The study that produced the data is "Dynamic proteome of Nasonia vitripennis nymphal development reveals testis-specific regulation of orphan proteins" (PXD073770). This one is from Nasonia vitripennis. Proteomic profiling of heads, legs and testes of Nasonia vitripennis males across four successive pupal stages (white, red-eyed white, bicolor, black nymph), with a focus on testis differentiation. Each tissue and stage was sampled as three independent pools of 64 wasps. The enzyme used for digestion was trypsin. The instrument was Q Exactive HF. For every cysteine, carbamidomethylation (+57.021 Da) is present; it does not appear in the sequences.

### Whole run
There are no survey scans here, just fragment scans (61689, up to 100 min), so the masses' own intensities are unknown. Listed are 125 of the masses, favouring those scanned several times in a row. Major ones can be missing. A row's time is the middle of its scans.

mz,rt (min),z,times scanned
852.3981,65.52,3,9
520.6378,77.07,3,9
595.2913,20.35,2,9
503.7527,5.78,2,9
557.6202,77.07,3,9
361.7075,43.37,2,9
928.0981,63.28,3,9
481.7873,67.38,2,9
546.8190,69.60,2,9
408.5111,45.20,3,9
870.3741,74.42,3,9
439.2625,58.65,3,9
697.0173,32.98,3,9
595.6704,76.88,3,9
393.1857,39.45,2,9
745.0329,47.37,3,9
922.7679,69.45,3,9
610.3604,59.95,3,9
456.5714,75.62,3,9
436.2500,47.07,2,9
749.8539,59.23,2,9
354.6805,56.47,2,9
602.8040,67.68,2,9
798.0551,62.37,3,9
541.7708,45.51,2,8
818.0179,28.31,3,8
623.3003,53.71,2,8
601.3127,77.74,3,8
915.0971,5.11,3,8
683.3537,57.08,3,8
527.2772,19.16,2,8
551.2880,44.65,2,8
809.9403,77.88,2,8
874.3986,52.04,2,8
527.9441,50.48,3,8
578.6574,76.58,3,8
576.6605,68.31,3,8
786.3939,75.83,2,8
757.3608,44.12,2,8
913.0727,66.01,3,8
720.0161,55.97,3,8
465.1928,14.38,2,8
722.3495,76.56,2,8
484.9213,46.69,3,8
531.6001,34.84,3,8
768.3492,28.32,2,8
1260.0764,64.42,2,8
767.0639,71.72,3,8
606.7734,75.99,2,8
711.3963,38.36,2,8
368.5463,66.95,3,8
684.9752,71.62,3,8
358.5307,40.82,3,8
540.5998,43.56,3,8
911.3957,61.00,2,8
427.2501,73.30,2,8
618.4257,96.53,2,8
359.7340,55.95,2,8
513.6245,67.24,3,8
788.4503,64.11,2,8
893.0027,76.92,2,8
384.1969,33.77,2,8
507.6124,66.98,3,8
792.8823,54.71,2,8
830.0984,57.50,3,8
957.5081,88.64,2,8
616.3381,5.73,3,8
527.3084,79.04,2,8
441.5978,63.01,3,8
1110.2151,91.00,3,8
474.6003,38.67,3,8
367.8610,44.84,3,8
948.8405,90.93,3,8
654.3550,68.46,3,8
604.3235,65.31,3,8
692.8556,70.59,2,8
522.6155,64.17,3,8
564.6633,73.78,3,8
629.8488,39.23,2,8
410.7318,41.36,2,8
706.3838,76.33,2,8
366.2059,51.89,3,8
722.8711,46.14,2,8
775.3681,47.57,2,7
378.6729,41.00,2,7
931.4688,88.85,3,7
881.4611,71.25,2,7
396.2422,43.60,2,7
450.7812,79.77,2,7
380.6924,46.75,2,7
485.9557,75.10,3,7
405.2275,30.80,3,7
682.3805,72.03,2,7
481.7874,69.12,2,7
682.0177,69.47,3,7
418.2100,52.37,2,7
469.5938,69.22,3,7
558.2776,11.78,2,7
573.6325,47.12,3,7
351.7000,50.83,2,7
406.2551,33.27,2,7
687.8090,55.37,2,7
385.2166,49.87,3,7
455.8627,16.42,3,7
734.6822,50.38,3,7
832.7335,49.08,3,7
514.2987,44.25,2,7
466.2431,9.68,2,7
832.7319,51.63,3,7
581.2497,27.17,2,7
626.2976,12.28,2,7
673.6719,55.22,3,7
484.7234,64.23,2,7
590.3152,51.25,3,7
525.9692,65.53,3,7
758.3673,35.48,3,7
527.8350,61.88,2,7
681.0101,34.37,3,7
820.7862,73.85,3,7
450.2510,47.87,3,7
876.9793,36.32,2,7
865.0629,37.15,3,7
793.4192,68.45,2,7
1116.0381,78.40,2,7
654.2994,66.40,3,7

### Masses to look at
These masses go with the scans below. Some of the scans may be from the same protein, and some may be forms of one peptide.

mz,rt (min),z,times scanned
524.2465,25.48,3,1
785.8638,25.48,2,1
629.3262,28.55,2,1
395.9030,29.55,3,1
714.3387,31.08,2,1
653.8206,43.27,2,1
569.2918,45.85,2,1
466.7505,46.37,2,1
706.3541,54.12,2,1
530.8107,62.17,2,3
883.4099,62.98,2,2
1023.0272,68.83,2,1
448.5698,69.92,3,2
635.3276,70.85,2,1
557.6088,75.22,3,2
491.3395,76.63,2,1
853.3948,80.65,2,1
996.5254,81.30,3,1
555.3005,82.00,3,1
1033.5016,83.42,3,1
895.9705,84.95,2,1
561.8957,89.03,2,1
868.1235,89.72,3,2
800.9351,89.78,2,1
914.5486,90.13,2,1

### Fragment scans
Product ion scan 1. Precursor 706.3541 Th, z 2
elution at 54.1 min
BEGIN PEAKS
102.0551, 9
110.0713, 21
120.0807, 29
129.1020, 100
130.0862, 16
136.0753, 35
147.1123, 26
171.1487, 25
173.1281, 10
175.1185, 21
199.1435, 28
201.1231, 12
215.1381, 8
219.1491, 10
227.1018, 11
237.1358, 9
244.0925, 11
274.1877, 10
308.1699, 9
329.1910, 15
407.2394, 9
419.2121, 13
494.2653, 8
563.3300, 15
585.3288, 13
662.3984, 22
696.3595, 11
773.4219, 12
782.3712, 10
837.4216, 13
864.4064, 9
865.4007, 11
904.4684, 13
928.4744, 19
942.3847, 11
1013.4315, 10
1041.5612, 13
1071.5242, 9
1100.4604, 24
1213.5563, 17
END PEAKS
Fragment matches: 136.0753 [imm Y], 199.1435 [b2], 171.1487 [a2], 1100.4604 [y9], 175.1185 [y1], 1213.5563 [y10], 942.3847 [y7], 1013.4315 [y8], 782.3712 [y6], 102.0551 [imm E]
Possible identities:
- VVLSACSDYLER: 0.90
From: BTB domain-containing protein (A0A7M7PVF2)

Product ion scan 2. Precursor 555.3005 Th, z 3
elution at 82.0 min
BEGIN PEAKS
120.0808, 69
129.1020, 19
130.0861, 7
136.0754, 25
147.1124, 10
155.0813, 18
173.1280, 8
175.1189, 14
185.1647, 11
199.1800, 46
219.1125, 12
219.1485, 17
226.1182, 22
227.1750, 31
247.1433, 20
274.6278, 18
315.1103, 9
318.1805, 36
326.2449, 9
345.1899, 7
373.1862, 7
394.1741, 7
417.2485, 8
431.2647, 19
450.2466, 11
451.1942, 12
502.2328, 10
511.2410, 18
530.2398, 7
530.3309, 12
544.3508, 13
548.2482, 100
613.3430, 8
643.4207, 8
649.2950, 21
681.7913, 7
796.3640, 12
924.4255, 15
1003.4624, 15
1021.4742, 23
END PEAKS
Fragment matches: 548.2482 [y5], 120.0808 [imm F], 199.1800 [a2], 318.1805 [int. VFA], 227.1750 [b2], 1021.4742 [y10], 226.1182 [int. PGA], 649.2950 [y6], 247.1433 [int. VF], 129.1020 [y1-H2O], 431.2647 [int. IVFA], 155.0813 [int. PG], 511.2410 [y10 2+], 274.6278 [y5 2+], 219.1485 [int. VF-CO], 924.4255 [y9], 1003.4624 [y10-H2O], 544.3508 [b5], 219.1125 [int. FA], 796.3640 [y7], 451.1942 [y4], 147.1124 [y1], 502.2328 [y10-H2O 2+], 315.1103 [int. PGC], 326.2449 [b3], 643.4207 [b6], 417.2485 [int. VFAV], 373.1862 [int. PGAF], 130.0861 [y1-NH3], 530.2398 [y5-H2O], 394.1741 [y3]
Possible identities:
- IIVFAVPGAFTPGCSK: 0.99
From: Peroxiredoxin-5 (100115662, A0A7M7H9Y3)

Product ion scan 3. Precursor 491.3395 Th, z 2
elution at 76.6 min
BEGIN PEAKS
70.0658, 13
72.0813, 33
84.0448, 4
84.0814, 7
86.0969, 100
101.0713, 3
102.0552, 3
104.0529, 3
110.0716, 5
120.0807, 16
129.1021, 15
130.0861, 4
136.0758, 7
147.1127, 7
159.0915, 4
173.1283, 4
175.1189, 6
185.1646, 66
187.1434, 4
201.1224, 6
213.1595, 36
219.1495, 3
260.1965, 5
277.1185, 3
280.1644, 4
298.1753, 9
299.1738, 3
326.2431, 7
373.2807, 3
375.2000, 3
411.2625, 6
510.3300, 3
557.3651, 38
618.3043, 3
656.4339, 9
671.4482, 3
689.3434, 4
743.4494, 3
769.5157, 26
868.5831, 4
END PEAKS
Fragment matches: 86.0969 [imm L/I], 185.1646 [a2], 557.3651 [y5], 213.1595 [b2], 72.0813 [imm V], 769.5157 [y7], 129.1021 [y1-H2O], 70.0658 [imm P], 656.4339 [y6], 298.1753 [int. PSL], 326.2431 [b3], 84.0814 [imm K-NH3], 147.1127 [y1], 201.1224 [int. SL], 411.2625 [int. PSLL], 260.1965 [y2], 173.1283 [int. SL-CO], 868.5831 [y8], 280.1644 [int. PSL-H2O], 130.0861 [y1-NH3], 373.2807 [y3]
Possible identities:
- IVLVPSLLK: 0.99
From: Ebony (100679908, A0A7M7GEG5)

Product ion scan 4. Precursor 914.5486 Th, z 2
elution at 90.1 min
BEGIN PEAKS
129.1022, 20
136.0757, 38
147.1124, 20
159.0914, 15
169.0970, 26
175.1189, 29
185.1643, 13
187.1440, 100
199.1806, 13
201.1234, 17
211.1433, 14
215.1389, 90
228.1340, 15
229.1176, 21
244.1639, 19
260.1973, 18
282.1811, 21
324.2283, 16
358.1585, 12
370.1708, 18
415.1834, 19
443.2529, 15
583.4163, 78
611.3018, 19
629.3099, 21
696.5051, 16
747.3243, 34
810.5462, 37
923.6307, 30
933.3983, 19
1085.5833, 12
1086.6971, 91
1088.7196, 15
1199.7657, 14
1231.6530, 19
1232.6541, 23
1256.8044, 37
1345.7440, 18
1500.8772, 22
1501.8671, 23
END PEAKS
Fragment matches: 187.1440 [a2], 1086.6971 [y9], 215.1389 [b2], 583.4163 [y5], 136.0757 [imm Y], 810.5462 [y7], 1256.8044 [y11], 923.6307 [y8], 1500.8772 [y13], 229.1176 [int. LD], 629.3099 [b6], 147.1124 [y1], 129.1022 [y1-H2O], 611.3018 [b6-H2O], 415.1834 [int. LDEG], 260.1973 [y2], 201.1234 [int. LD-CO], 696.5051 [y6], 324.2283 [int. LPL], 228.1340 [int. IN], 443.2529 [b4], 1199.7657 [y10], 211.1433 [int. LP], 358.1585 [int. LDE]
Possible identities:
- TLLDEGIYINLPLLIK: 0.99
From: Protein cereblon (A0A7M7G4N7)

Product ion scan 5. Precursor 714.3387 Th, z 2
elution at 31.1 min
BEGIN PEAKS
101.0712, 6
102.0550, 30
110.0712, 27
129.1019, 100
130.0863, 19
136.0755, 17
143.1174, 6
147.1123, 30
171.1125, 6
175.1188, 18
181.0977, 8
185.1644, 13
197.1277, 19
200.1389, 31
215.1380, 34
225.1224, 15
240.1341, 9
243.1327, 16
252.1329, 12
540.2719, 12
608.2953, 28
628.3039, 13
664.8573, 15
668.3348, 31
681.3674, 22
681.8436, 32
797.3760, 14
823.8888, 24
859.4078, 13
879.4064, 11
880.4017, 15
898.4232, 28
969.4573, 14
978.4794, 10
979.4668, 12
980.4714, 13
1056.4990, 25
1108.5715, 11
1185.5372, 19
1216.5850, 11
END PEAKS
Fragment matches: 215.1380 [a2], 668.3348 [y6], 102.0550 [a1], 898.4232 [y8], 1056.4990 [y10], 1185.5372 [y11], 175.1188 [y1], 136.0755 [imm Y], 243.1327 [b2], 225.1224 [b2-H2O], 880.4017 [y8-H2O], 797.3760 [y7], 969.4573 [y9], 540.2719 [y4]
Possible identities:
- EIESATEGAYTTR: 0.99
From: receptor protein-tyrosine kinase (100122986, A0A7M7HCQ0)

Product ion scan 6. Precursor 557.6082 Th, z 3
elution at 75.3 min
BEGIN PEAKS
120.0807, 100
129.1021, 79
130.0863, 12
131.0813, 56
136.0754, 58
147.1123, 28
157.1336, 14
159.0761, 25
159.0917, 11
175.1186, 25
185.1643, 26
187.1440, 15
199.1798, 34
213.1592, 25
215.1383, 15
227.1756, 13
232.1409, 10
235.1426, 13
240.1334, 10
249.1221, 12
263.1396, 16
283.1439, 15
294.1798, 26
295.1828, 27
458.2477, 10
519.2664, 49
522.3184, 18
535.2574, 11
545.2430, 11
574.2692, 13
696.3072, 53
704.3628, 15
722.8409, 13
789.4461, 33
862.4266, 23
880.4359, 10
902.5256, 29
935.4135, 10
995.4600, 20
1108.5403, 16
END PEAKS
Fragment matches: -
Possible identities: unidentified

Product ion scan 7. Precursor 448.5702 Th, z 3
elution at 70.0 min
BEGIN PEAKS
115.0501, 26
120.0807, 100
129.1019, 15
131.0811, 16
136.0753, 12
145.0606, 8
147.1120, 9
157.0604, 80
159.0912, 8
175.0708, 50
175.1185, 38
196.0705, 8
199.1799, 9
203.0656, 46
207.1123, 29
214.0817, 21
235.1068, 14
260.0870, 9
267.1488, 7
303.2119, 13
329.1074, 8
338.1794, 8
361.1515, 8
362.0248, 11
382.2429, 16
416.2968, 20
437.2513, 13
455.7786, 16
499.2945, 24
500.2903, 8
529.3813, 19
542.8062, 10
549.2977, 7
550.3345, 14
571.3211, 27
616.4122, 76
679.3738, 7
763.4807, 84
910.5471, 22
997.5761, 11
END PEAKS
Fragment matches: 120.0807 [imm F], 763.4807 [y6], 616.4122 [y5], 175.0708 [a2], 203.0656 [b2], 175.1185 [y1], 207.1123 [int. SF-CO], 571.3211 [y10 2+], 499.2945 [y8 2+], 910.5471 [y7], 416.2968 [y3], 529.3813 [y4], 382.2429 [y6 2+], 455.7786 [y7 2+], 235.1068 [int. SF], 303.2119 [y2], 997.5761 [y8], 542.8062 [y9 2+], 260.0870 [b3], 145.0606 [int. GS], 329.1074 [b4-H2O]
Possible identities:
- SDGSSFFSLLKR: 0.99
From: Ebony (100679908, A0A7M7GEG5)

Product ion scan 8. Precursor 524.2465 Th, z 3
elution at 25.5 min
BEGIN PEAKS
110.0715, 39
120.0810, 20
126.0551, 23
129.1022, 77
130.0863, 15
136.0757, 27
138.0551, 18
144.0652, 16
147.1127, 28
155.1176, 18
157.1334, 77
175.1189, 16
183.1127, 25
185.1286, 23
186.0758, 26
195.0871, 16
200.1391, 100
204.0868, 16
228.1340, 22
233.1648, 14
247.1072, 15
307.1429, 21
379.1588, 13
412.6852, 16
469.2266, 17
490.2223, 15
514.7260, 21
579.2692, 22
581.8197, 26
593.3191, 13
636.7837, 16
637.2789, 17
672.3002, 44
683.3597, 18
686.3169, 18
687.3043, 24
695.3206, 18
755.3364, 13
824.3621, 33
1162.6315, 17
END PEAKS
Fragment matches: 200.1391 [a2], 129.1022 [y1-H2O], 672.3002 [y12 2+], 110.0715 [imm H], 824.3621 [y7], 147.1127 [y1], 136.0757 [imm Y], 687.3043 [y6], 579.2692 [y10 2+], 228.1340 [b2], 469.2266 [y8 2+], 412.6852 [y7 2+], 636.7837 [y11 2+], 130.0863 [y1-NH3]
Possible identities:
- NLADGYIHDSNSHK: 0.99
From: Ebony (100679908, A0A7M7GEG5)

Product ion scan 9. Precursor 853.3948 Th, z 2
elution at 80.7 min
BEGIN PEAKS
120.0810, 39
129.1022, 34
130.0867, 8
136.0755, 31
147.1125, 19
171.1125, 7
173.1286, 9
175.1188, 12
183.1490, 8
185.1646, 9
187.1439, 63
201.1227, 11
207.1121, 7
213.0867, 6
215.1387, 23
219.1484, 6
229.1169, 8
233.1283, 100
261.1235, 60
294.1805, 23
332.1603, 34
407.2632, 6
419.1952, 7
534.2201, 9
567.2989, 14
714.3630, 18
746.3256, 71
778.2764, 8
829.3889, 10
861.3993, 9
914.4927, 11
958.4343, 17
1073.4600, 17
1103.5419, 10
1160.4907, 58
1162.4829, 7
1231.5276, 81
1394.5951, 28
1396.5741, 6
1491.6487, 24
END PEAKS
Fragment matches: 233.1283 [int. PY-CO], 1231.5276 [y10], 746.3256 [y12 2+], 187.1439 [a2], 261.1235 [int. PY], 1160.4907 [y9], 120.0810 [imm F], 129.1022 [y1-H2O], 332.1603 [int. PYA], 136.0755 [imm Y], 1394.5951 [y11], 1491.6487 [y12], 215.1387 [b2], 294.1805 [y2], 147.1125 [y1], 714.3630 [y5], 1073.4600 [y8], 958.4343 [y7], 567.2989 [y4], 829.3889 [y6], 534.2201 [int. PYASD], 130.0867 [y1-NH3], 419.1952 [int. PYAS], 407.2632 [y3]
Possible identities:
- TLPYASDEDFCIFK: 0.99
From: Ebony (100679908, A0A7M7GEG5)

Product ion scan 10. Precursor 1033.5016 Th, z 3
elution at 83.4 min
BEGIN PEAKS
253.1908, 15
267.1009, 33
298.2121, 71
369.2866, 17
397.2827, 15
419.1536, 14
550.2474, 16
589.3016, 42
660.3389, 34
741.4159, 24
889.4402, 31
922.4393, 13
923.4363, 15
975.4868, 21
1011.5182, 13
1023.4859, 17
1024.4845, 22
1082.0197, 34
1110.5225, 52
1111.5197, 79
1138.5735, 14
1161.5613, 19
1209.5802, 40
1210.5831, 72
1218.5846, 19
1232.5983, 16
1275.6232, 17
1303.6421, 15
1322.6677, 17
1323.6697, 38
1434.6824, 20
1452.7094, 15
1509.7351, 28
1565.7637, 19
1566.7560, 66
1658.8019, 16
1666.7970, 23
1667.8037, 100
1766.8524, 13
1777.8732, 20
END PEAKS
Fragment matches: 1209.5802 [y22-H2O 2+], 1082.0197 [y20 2+], 889.4402 [y16 2+], 975.4868 [y9], 1434.6824 [y13], 1777.8732 [y16], 1161.5613 [y10], 1218.5846 [y22 2+], 1322.6677 [y24-H2O 2+], 1232.5983 [y11], 550.2474 [b5], 1303.6421 [y12], 419.1536 [b4-H2O]
Possible identities:
- GYSEIICIGVNDPFVMAAWGKDQNTQGK: 0.90
From: Peroxiredoxin-5 (100115662, A0A7M7H9Y3)
Another precursor seems to contribute: LALVTGGEIVSTFDAPDMVK (2+, m/z 1032.04): 298.2121 [b3], 397.2827 [b4], 589.3016 [y5], 660.3389 [y6], 741.4159 [b8], 922.4393 [y8], 1023.4859 [y9], 1110.5225 [y10], 1565.7637 [y15], 1666.7970 [y16]

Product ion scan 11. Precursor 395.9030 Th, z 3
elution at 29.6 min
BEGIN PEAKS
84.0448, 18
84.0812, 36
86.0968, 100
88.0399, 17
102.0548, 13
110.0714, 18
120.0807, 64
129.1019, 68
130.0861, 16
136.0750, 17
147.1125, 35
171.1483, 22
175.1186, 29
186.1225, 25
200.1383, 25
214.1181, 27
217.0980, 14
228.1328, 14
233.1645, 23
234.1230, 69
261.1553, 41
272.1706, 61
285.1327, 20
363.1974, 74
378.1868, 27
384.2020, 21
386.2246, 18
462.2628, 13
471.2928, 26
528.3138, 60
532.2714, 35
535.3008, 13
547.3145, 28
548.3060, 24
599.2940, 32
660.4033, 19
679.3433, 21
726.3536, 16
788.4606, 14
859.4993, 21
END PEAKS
Fragment matches: 86.0968 [imm L/I], 129.1019 [y1-H2O], 84.0812 [imm K-NH3], 147.1125 [y1], 547.3145 [y5], 214.1181 [b2], 186.1225 [a2], 859.4993 [y8], 660.4033 [y6], 84.0448 [imm Q-NH3], 386.2246 [y7-NH3 2+], 130.0861 [y1-NH3], 788.4606 [y7], 535.3008 [y10-NH3 2+]
Possible identities:
- VNLAQLSQGKK: 0.99
From: Peroxiredoxin-5 (100115662, A0A7M7H9Y3)
Another precursor seems to contribute: FHVVNEVTSR (3+, m/z 396.54): 175.1186 [y1], 285.1327 [b2], 363.1974 [y3], 384.2020 [b3], 462.2628 [y4], 726.3536 [b6]

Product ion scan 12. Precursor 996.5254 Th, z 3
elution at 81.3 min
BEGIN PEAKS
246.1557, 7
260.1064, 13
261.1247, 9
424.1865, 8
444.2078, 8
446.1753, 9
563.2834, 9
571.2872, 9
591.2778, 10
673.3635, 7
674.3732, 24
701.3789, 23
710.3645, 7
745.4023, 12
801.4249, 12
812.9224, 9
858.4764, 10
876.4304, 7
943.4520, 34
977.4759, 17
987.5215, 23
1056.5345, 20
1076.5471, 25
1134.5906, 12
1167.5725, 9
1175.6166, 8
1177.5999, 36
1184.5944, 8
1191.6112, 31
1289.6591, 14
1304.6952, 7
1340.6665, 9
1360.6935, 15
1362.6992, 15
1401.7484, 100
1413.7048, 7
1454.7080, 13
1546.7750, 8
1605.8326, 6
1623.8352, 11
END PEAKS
Fragment matches: 943.4520 [y8], 1056.5345 [y9], 1362.6992 [b13], 745.4023 [b7], 1623.8352 [y14], 858.4764 [b8], 571.2872 [y4], 1167.5725 [y10-NH3], 1184.5944 [y10], 1413.7048 [y12], 1605.8326 [y14-H2O]
Possible identities:
- KNNFAGILTTNTSPLTQQLGTDVFNYK with an M+2 precursor: 0.90
From: Ebony (100679908, A0A7M7GEG5)

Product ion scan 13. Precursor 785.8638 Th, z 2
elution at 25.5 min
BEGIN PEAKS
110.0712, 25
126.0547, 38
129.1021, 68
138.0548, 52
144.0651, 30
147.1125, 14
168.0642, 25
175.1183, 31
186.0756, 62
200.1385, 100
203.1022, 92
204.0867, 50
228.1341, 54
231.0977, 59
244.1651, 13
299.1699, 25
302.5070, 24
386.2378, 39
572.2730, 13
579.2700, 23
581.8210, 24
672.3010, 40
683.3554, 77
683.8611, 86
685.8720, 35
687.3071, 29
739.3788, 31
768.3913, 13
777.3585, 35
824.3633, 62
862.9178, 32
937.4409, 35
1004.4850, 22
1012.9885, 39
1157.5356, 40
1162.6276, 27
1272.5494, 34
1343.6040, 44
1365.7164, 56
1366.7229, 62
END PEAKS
Same neutral mass as scan 8, at another charge and at about the same time. Recurring here: that scan's b2, y1, y6, y7, y10 2+ and y12 2+.
Fragment matches: 200.1385 [a2], 129.1021 [y1-H2O], 824.3633 [y7], 228.1341 [b2], 1343.6040 [y12], 1157.5356 [y10], 672.3010 [y12 2+], 937.4409 [y8], 777.3585 [precursor-NH3 2+], 1272.5494 [y11], 687.3071 [y6], 299.1699 [b3], 110.0712 [imm H], 579.2700 [y10 2+], 147.1125 [y1], 572.2730 [y5]
Possible identities:
- NLADGYIHDSNSHK: 0.99
From: Ebony (100679908, A0A7M7GEG5)

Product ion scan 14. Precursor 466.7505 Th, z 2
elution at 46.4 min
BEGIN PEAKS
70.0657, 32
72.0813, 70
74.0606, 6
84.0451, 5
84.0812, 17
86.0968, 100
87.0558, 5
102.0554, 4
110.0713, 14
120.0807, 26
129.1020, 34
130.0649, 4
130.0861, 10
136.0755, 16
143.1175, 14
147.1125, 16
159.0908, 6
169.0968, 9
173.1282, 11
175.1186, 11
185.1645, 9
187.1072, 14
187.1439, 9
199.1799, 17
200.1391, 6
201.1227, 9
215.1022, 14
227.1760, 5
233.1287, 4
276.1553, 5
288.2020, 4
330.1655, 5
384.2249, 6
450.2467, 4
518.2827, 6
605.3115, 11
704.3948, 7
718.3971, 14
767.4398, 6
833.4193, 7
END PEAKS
Fragment matches: 86.0968 [imm L/I], 72.0813 [imm V], 129.1020 [y1-H2O], 84.0812 [imm K-NH3], 147.1125 [y1], 215.1022 [b2], 187.1072 [a2], 718.3971 [y6], 173.1282 [int. LS-CO], 605.3115 [y5], 130.0861 [y1-NH3], 201.1227 [int. LS], 833.4193 [y7], 518.2827 [y4], 276.1553 [y2], 84.0451 [imm E-H2O], 330.1655 [int. LSE], 102.0554 [imm E]
Possible identities:
- VDLSEIEK: 0.99
From: Ebony (100679908, A0A7M7GEG5)

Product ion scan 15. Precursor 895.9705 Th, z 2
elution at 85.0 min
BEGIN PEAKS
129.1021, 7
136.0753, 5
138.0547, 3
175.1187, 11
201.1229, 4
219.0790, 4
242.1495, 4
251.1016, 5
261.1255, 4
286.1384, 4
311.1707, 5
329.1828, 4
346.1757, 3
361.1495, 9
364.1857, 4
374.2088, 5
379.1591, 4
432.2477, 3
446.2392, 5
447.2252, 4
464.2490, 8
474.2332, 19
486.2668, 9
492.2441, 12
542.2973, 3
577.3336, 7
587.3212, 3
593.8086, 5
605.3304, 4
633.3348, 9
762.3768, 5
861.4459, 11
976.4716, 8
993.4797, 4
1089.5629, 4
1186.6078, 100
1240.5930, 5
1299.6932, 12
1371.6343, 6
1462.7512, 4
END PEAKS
Fragment matches: 1186.6078 [y10], 474.2332 [b5-H2O], 492.2441 [b5], 1299.6932 [y11], 861.4459 [y7], 175.1187 [y1], 633.3348 [y5], 486.2668 [y4], 976.4716 [y8], 464.2490 [a5], 577.3336 [a6], 311.1707 [b4-H2O], 136.0753 [imm Y], 762.3768 [y6], 593.8086 [y10 2+], 251.1016 [int. SY], 374.2088 [int. YLP], 1462.7512 [y12], 242.1495 [b3], 364.1857 [int. ISY], 329.1828 [b4], 201.1229 [int. IS], 605.3304 [b6], 1089.5629 [y9], 587.3212 [b6-H2O], 346.1757 [int. ISY-H2O]
Possible identities:
- AGISYLPIDVEFPVDR: 0.99
From: Ebony (100679908, A0A7M7GEG5)

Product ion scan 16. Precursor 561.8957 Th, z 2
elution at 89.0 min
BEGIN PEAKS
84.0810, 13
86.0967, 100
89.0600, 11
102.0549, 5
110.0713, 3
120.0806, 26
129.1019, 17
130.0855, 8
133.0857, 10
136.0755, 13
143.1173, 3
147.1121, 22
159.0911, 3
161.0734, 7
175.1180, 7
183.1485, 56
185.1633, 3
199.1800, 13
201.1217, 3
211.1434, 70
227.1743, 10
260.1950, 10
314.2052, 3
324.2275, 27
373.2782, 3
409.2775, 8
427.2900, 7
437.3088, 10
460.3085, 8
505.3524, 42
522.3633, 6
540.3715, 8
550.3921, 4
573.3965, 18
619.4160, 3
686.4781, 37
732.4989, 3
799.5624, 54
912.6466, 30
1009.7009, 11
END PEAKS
Fragment matches: 86.0967 [imm L/I], 211.1434 [b2], 183.1485 [a2], 799.5624 [y7], 505.3524 [y9 2+], 686.4781 [y6], 912.6466 [y8], 324.2275 [b3], 147.1121 [y1], 573.3965 [y5], 129.1019 [y1-H2O], 199.1800 [int. LI-CO], 84.0810 [imm K-NH3], 1009.7009 [y9], 227.1743 [int. LI], 437.3088 [b4], 260.1950 [y2], 130.0855 [y1-NH3], 460.3085 [y4], 427.2900 [int. ILLS], 550.3921 [b5], 201.1217 [int. LS], 373.2782 [y3], 314.2052 [int. LLS], 732.4989 [b7-H2O]
Possible identities:
- LPLILLSILK: 0.99
From: Ebony (100679908, A0A7M7GEG5)

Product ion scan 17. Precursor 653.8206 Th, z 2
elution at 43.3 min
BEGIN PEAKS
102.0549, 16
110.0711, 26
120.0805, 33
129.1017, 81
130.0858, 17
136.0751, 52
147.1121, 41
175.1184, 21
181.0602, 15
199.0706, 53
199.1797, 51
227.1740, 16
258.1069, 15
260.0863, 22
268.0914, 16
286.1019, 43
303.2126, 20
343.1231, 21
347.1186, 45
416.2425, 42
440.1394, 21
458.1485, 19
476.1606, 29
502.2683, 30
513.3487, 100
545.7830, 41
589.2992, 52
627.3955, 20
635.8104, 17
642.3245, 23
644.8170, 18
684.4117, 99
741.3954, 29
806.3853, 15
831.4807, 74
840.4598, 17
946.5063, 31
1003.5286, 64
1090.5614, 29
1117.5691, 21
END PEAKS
Fragment matches: 513.3487 [y4], 684.4117 [y6], 129.1017 [y1-H2O], 831.4807 [y7], 1003.5286 [y9], 199.0706 [b2-H2O], 589.2992 [y11 2+], 347.1186 [int. SSGD], 286.1019 [b3-H2O], 416.2425 [y7 2+], 147.1121 [y1], 545.7830 [y10 2+], 120.0805 [imm F], 946.5063 [y8], 502.2683 [y9 2+], 1090.5614 [y10], 476.1606 [b5], 260.0863 [int. SGD], 343.1231 [b4-H2O], 627.3955 [y5], 303.2126 [y2], 458.1485 [b5-H2O], 644.8170 [precursor-H2O 2+], 130.0858 [y1-NH3], 102.0549 [a1]
Possible identities:
- [Acetyl]-SSSGDFGNPLRK: 0.99
From: Rab6 (A0A7M7H7I3)
Another precursor seems to contribute: KGEPVMVVPTISDEEAKK (3+, m/z 653.02): 642.3245 [b6], 741.3954 [b7], 806.3853 [y7], 840.4598 [b8], 1117.5691 [y10]

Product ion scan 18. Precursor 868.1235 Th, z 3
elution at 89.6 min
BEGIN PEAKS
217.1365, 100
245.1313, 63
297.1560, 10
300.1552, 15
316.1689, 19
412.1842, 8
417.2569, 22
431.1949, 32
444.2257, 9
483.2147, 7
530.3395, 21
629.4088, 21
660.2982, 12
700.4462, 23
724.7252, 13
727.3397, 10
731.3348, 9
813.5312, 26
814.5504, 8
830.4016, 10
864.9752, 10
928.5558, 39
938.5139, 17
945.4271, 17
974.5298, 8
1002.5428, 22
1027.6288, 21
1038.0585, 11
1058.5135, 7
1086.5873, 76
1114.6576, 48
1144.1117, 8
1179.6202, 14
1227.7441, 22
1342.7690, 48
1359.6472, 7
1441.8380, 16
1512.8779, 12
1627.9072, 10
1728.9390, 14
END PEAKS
Fragment matches: 217.1365 [a2], 1086.5873 [y22 2+], 245.1313 [b2], 1342.7690 [y13], 1114.6576 [y11], 928.5558 [y9], 431.1949 [b4], 813.5312 [y8], 700.4462 [y7], 417.2569 [y4], 1002.5428 [y20 2+], 1227.7441 [y12], 1027.6288 [y10], 530.3395 [y5], 629.4088 [y6], 316.1689 [b3], 938.5139 [y18 2+], 1441.8380 [y14], 300.1552 [int. LAD], 1179.6202 [y24 2+], 1728.9390 [y17], 1512.8779 [y15], 1038.0585 [y21 2+], 727.3397 [b8], 1627.9072 [y16], 297.1560 [int. PAGA], 864.9752 [y17 2+], 444.2257 [int. PAGAF], 1144.1117 [y23 2+]
Possible identities:
- MLADPAGAFTDAVDLSVDLAVLGGKR: 0.99
From: Peroxiredoxin-5 (100115662, A0A7M7H9Y3)

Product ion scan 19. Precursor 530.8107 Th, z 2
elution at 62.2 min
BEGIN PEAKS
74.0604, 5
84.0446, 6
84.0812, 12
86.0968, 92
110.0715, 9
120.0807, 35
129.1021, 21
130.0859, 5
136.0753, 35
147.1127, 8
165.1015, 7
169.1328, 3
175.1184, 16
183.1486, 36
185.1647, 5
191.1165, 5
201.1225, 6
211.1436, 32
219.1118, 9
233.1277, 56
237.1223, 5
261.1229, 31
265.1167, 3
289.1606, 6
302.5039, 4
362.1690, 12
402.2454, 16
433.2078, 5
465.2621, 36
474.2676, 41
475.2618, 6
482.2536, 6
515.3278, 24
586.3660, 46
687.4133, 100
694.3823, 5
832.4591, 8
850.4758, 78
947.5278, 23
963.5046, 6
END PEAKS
Fragment matches: 687.4133 [y6], 86.0968 [imm L/I], 850.4758 [y7], 233.1277 [int. PY-CO], 586.3660 [y5], 474.2676 [y8 2+], 465.2621 [y8-H2O 2+], 183.1486 [a2], 136.0753 [imm Y], 211.1436 [b2], 261.1229 [int. PY], 515.3278 [y4], 947.5278 [y8], 175.1184 [y1], 402.2454 [y3], 362.1690 [int. PYT], 832.4591 [y7-H2O], 289.1606 [y2], 433.2078 [int. PYTA], 74.0604 [imm T], 237.1223 [int. YT-CO], 265.1167 [int. YT]
Possible identities:
- LPYTALLNR: 0.99
From: Ebony (100679908, A0A7M7GEG5)

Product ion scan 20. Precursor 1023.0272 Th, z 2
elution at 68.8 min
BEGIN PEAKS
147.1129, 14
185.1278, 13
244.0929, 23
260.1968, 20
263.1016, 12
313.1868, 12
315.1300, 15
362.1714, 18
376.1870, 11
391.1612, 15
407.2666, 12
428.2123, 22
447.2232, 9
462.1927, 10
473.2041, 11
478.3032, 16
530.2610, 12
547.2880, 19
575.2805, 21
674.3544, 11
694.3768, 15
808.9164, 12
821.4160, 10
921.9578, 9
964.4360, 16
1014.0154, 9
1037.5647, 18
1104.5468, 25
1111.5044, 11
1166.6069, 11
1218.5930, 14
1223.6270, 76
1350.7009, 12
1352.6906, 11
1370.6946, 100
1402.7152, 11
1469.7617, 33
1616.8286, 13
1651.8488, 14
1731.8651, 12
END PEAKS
Fragment matches: 1370.6946 [y12], 1223.6270 [y11], 1469.7617 [y13], 244.0929 [int. QD], 428.2123 [b4], 575.2805 [b5], 260.1968 [y2], 547.2880 [a5], 362.1714 [int. DFV], 1037.5647 [y9], 478.3032 [y4], 315.1300 [int. AQD], 694.3768 [y6], 391.1612 [int. QDF], 147.1129 [y1], 1616.8286 [y14], 185.1278 [b2], 313.1868 [b3], 1731.8651 [y15], 407.2666 [y3], 808.9164 [y14 2+], 263.1016 [int. DF], 674.3544 [b6], 1166.6069 [y10], 1352.6906 [y12-H2O], 821.4160 [b7], 1014.0154 [precursor-NH3 2+], 921.9578 [y16-NH3 2+]
Possible identities:
- LAQDFVFGETNKSEAFLK with an M+1 precursor: 0.90
From: Elongation factor 1-gamma (103316711, A0A7M7H607)

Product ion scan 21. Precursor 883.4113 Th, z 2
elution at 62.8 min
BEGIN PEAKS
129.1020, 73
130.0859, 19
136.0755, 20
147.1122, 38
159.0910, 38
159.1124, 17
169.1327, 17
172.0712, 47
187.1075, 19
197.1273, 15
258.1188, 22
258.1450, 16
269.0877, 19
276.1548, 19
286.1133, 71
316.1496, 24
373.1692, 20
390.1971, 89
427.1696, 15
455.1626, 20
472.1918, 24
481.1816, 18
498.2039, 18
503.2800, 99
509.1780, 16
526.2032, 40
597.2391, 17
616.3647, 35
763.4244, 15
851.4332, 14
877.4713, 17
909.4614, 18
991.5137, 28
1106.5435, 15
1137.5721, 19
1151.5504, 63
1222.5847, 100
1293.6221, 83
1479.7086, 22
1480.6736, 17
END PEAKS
Fragment matches: -
Possible identities: no peptide assigned
Part of the spectrum fits: NGNWAACNNFIINEK (2+, m/z 882.91): 147.1122 [y1], 172.0712 [b2], 276.1548 [y2], 286.1133 [b3], 390.1971 [y3], 472.1918 [b4], 503.2800 [y4], 616.3647 [y5], 1151.5504 [y9], 1222.5847 [y10], 1293.6221 [y11], 1479.7086 [y12]

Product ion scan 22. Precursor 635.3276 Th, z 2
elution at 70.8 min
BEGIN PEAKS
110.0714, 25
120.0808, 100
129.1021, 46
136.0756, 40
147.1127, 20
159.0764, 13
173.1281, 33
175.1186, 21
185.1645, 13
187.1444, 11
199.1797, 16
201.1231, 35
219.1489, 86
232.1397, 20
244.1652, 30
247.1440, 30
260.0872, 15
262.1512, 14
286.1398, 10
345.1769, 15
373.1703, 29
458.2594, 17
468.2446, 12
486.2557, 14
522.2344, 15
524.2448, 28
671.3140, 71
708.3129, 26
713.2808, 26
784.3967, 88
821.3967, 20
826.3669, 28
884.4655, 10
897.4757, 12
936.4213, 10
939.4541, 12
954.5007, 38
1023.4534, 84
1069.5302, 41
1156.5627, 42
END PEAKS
Fragment matches: 120.0808 [imm F], 784.3967 [y6], 671.3140 [y5], 1156.5627 [y10], 1069.5302 [y9], 136.0756 [imm Y], 954.5007 [y8], 201.1231 [b2], 173.1281 [a2], 373.1703 [b4], 524.2448 [y4], 175.1186 [y1], 232.1397 [y2], 458.2594 [a5], 345.1769 [a4], 260.0872 [int. SDG], 486.2557 [b5], 897.4757 [y7], 468.2446 [b5-H2O], 286.1398 [int. DGL]
Possible identities:
- ISDGLLFYEGR: 0.99
From: Ebony (100679908, A0A7M7GEG5)

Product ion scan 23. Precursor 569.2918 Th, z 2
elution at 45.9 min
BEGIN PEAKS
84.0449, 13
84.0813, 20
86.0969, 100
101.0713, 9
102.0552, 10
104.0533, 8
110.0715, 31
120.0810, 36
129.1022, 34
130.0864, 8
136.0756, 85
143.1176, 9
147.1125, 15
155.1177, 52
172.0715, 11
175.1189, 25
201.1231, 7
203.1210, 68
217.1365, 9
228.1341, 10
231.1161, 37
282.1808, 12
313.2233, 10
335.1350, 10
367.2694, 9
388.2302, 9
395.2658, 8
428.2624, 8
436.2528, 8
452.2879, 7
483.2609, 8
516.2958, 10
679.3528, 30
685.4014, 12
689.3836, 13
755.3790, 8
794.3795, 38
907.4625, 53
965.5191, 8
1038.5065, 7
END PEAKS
Fragment matches: 86.0969 [imm L/I], 136.0756 [imm Y], 203.1210 [a2], 907.4625 [y7], 794.3795 [y6], 231.1161 [b2], 679.3528 [y5], 175.1189 [y1], 84.0449 [imm Q-NH3], 228.1341 [int. QV], 101.0713 [imm Q], 388.2302 [y3], 104.0533 [imm M], 1038.5065 [y8]
Possible identities:
- VMLDYQVNR: 0.99
From: Ebony (100679908, A0A7M7GEG5)

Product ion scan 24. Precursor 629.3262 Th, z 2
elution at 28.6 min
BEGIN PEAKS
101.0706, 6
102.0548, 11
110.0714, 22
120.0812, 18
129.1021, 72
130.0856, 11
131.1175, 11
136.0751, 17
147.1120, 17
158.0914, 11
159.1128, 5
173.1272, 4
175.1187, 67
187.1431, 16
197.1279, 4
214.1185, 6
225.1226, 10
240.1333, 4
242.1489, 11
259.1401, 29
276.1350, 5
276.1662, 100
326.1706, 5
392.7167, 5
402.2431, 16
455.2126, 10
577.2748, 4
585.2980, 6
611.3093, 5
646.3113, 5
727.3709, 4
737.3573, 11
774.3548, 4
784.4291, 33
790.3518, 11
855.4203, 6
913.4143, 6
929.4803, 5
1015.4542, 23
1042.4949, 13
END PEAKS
Fragment matches: -
Possible identities: no reliable match

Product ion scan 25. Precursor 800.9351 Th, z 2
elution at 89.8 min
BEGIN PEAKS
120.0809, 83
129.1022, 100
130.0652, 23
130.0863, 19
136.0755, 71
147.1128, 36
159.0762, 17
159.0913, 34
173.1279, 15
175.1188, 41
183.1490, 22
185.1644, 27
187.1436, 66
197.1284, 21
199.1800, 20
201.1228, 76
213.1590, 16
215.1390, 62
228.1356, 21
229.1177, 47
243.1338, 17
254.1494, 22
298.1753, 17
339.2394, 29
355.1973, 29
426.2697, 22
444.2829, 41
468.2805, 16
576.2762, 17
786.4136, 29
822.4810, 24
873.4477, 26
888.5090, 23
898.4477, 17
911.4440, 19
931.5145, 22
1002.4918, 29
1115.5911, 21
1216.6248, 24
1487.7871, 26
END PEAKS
Fragment matches: -
Possible identities: none found

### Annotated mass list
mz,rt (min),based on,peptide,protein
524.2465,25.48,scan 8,NLADGYIHDSNSHK,Ebony (A0A7M7GEG5)
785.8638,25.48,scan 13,NLADGYIHDSNSHK,Ebony (A0A7M7GEG5)
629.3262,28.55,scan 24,unassigned,-
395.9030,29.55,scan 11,VNLAQLSQGKK,Peroxiredoxin-5 (A0A7M7H9Y3)
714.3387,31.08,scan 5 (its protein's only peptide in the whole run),EIESATEGAYTTR,receptor protein-tyrosine kinase (A0A7M7HCQ0) (rests on one peptide)
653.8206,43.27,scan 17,[Acetyl]-SSSGDFGNPLRK,Rab6 (A0A7M7H7I3)
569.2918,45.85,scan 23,VMLDYQVNR,Ebony (A0A7M7GEG5)
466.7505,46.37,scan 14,VDLSEIEK,Ebony (A0A7M7GEG5)
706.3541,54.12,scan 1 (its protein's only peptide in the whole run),VVLSACSDYLER,BTB domain-containing protein (A0A7M7PVF2) (rests on one peptide)
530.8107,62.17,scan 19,LPYTALLNR,Ebony (A0A7M7GEG5)
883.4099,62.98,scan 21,unassigned,-
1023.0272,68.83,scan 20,LAQDFVFGETNKSEAFLK with an M+1 precursor,Elongation factor 1-gamma (A0A7M7H607)
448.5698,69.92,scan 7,SDGSSFFSLLKR,Ebony (A0A7M7GEG5)
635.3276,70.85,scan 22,ISDGLLFYEGR,Ebony (A0A7M7GEG5)
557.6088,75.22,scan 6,unassigned,-
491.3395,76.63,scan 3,IVLVPSLLK,Ebony (A0A7M7GEG5)
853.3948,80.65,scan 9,TLPYASDEDFCIFK,Ebony (A0A7M7GEG5)
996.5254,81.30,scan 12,KNNFAGILTTNTSPLTQQLGTDVFNYK with an M+2 precursor,Ebony (A0A7M7GEG5)
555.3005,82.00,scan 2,IIVFAVPGAFTPGCSK,Peroxiredoxin-5 (A0A7M7H9Y3)
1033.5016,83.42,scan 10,GYSEIICIGVNDPFVMAAWGKDQNTQGK,Peroxiredoxin-5 (A0A7M7H9Y3)
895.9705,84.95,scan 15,AGISYLPIDVEFPVDR,Ebony (A0A7M7GEG5)
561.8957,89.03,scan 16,LPLILLSILK,Ebony (A0A7M7GEG5)
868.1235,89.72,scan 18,MLADPAGAFTDAVDLSVDLAVLGGKR,Peroxiredoxin-5 (A0A7M7H9Y3)
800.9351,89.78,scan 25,unassigned,-
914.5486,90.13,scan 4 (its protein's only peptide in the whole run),TLLDEGIYINLPLLIK,Protein cereblon (A0A7M7G4N7) (rests on one peptide)

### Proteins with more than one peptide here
- Scans 2, 10, 11 and 18: 4 peptides of Peroxiredoxin-5 (100115662, A0A7M7H9Y3). These scans cover residues 110-136, 153-180 and 183-208 of its 242 residues.
- Scans 3, 7, 8, 9, 12, 13, 14, 15, 16, 19, 22 and 23: 11 peptides of Ebony (100679908, A0A7M7GEG5). These scans cover residues 18-29, 89-114, 187-195, 202-215, 263-271, 383-396, 420-430, 442-449 and 790-825 of its 855 residues.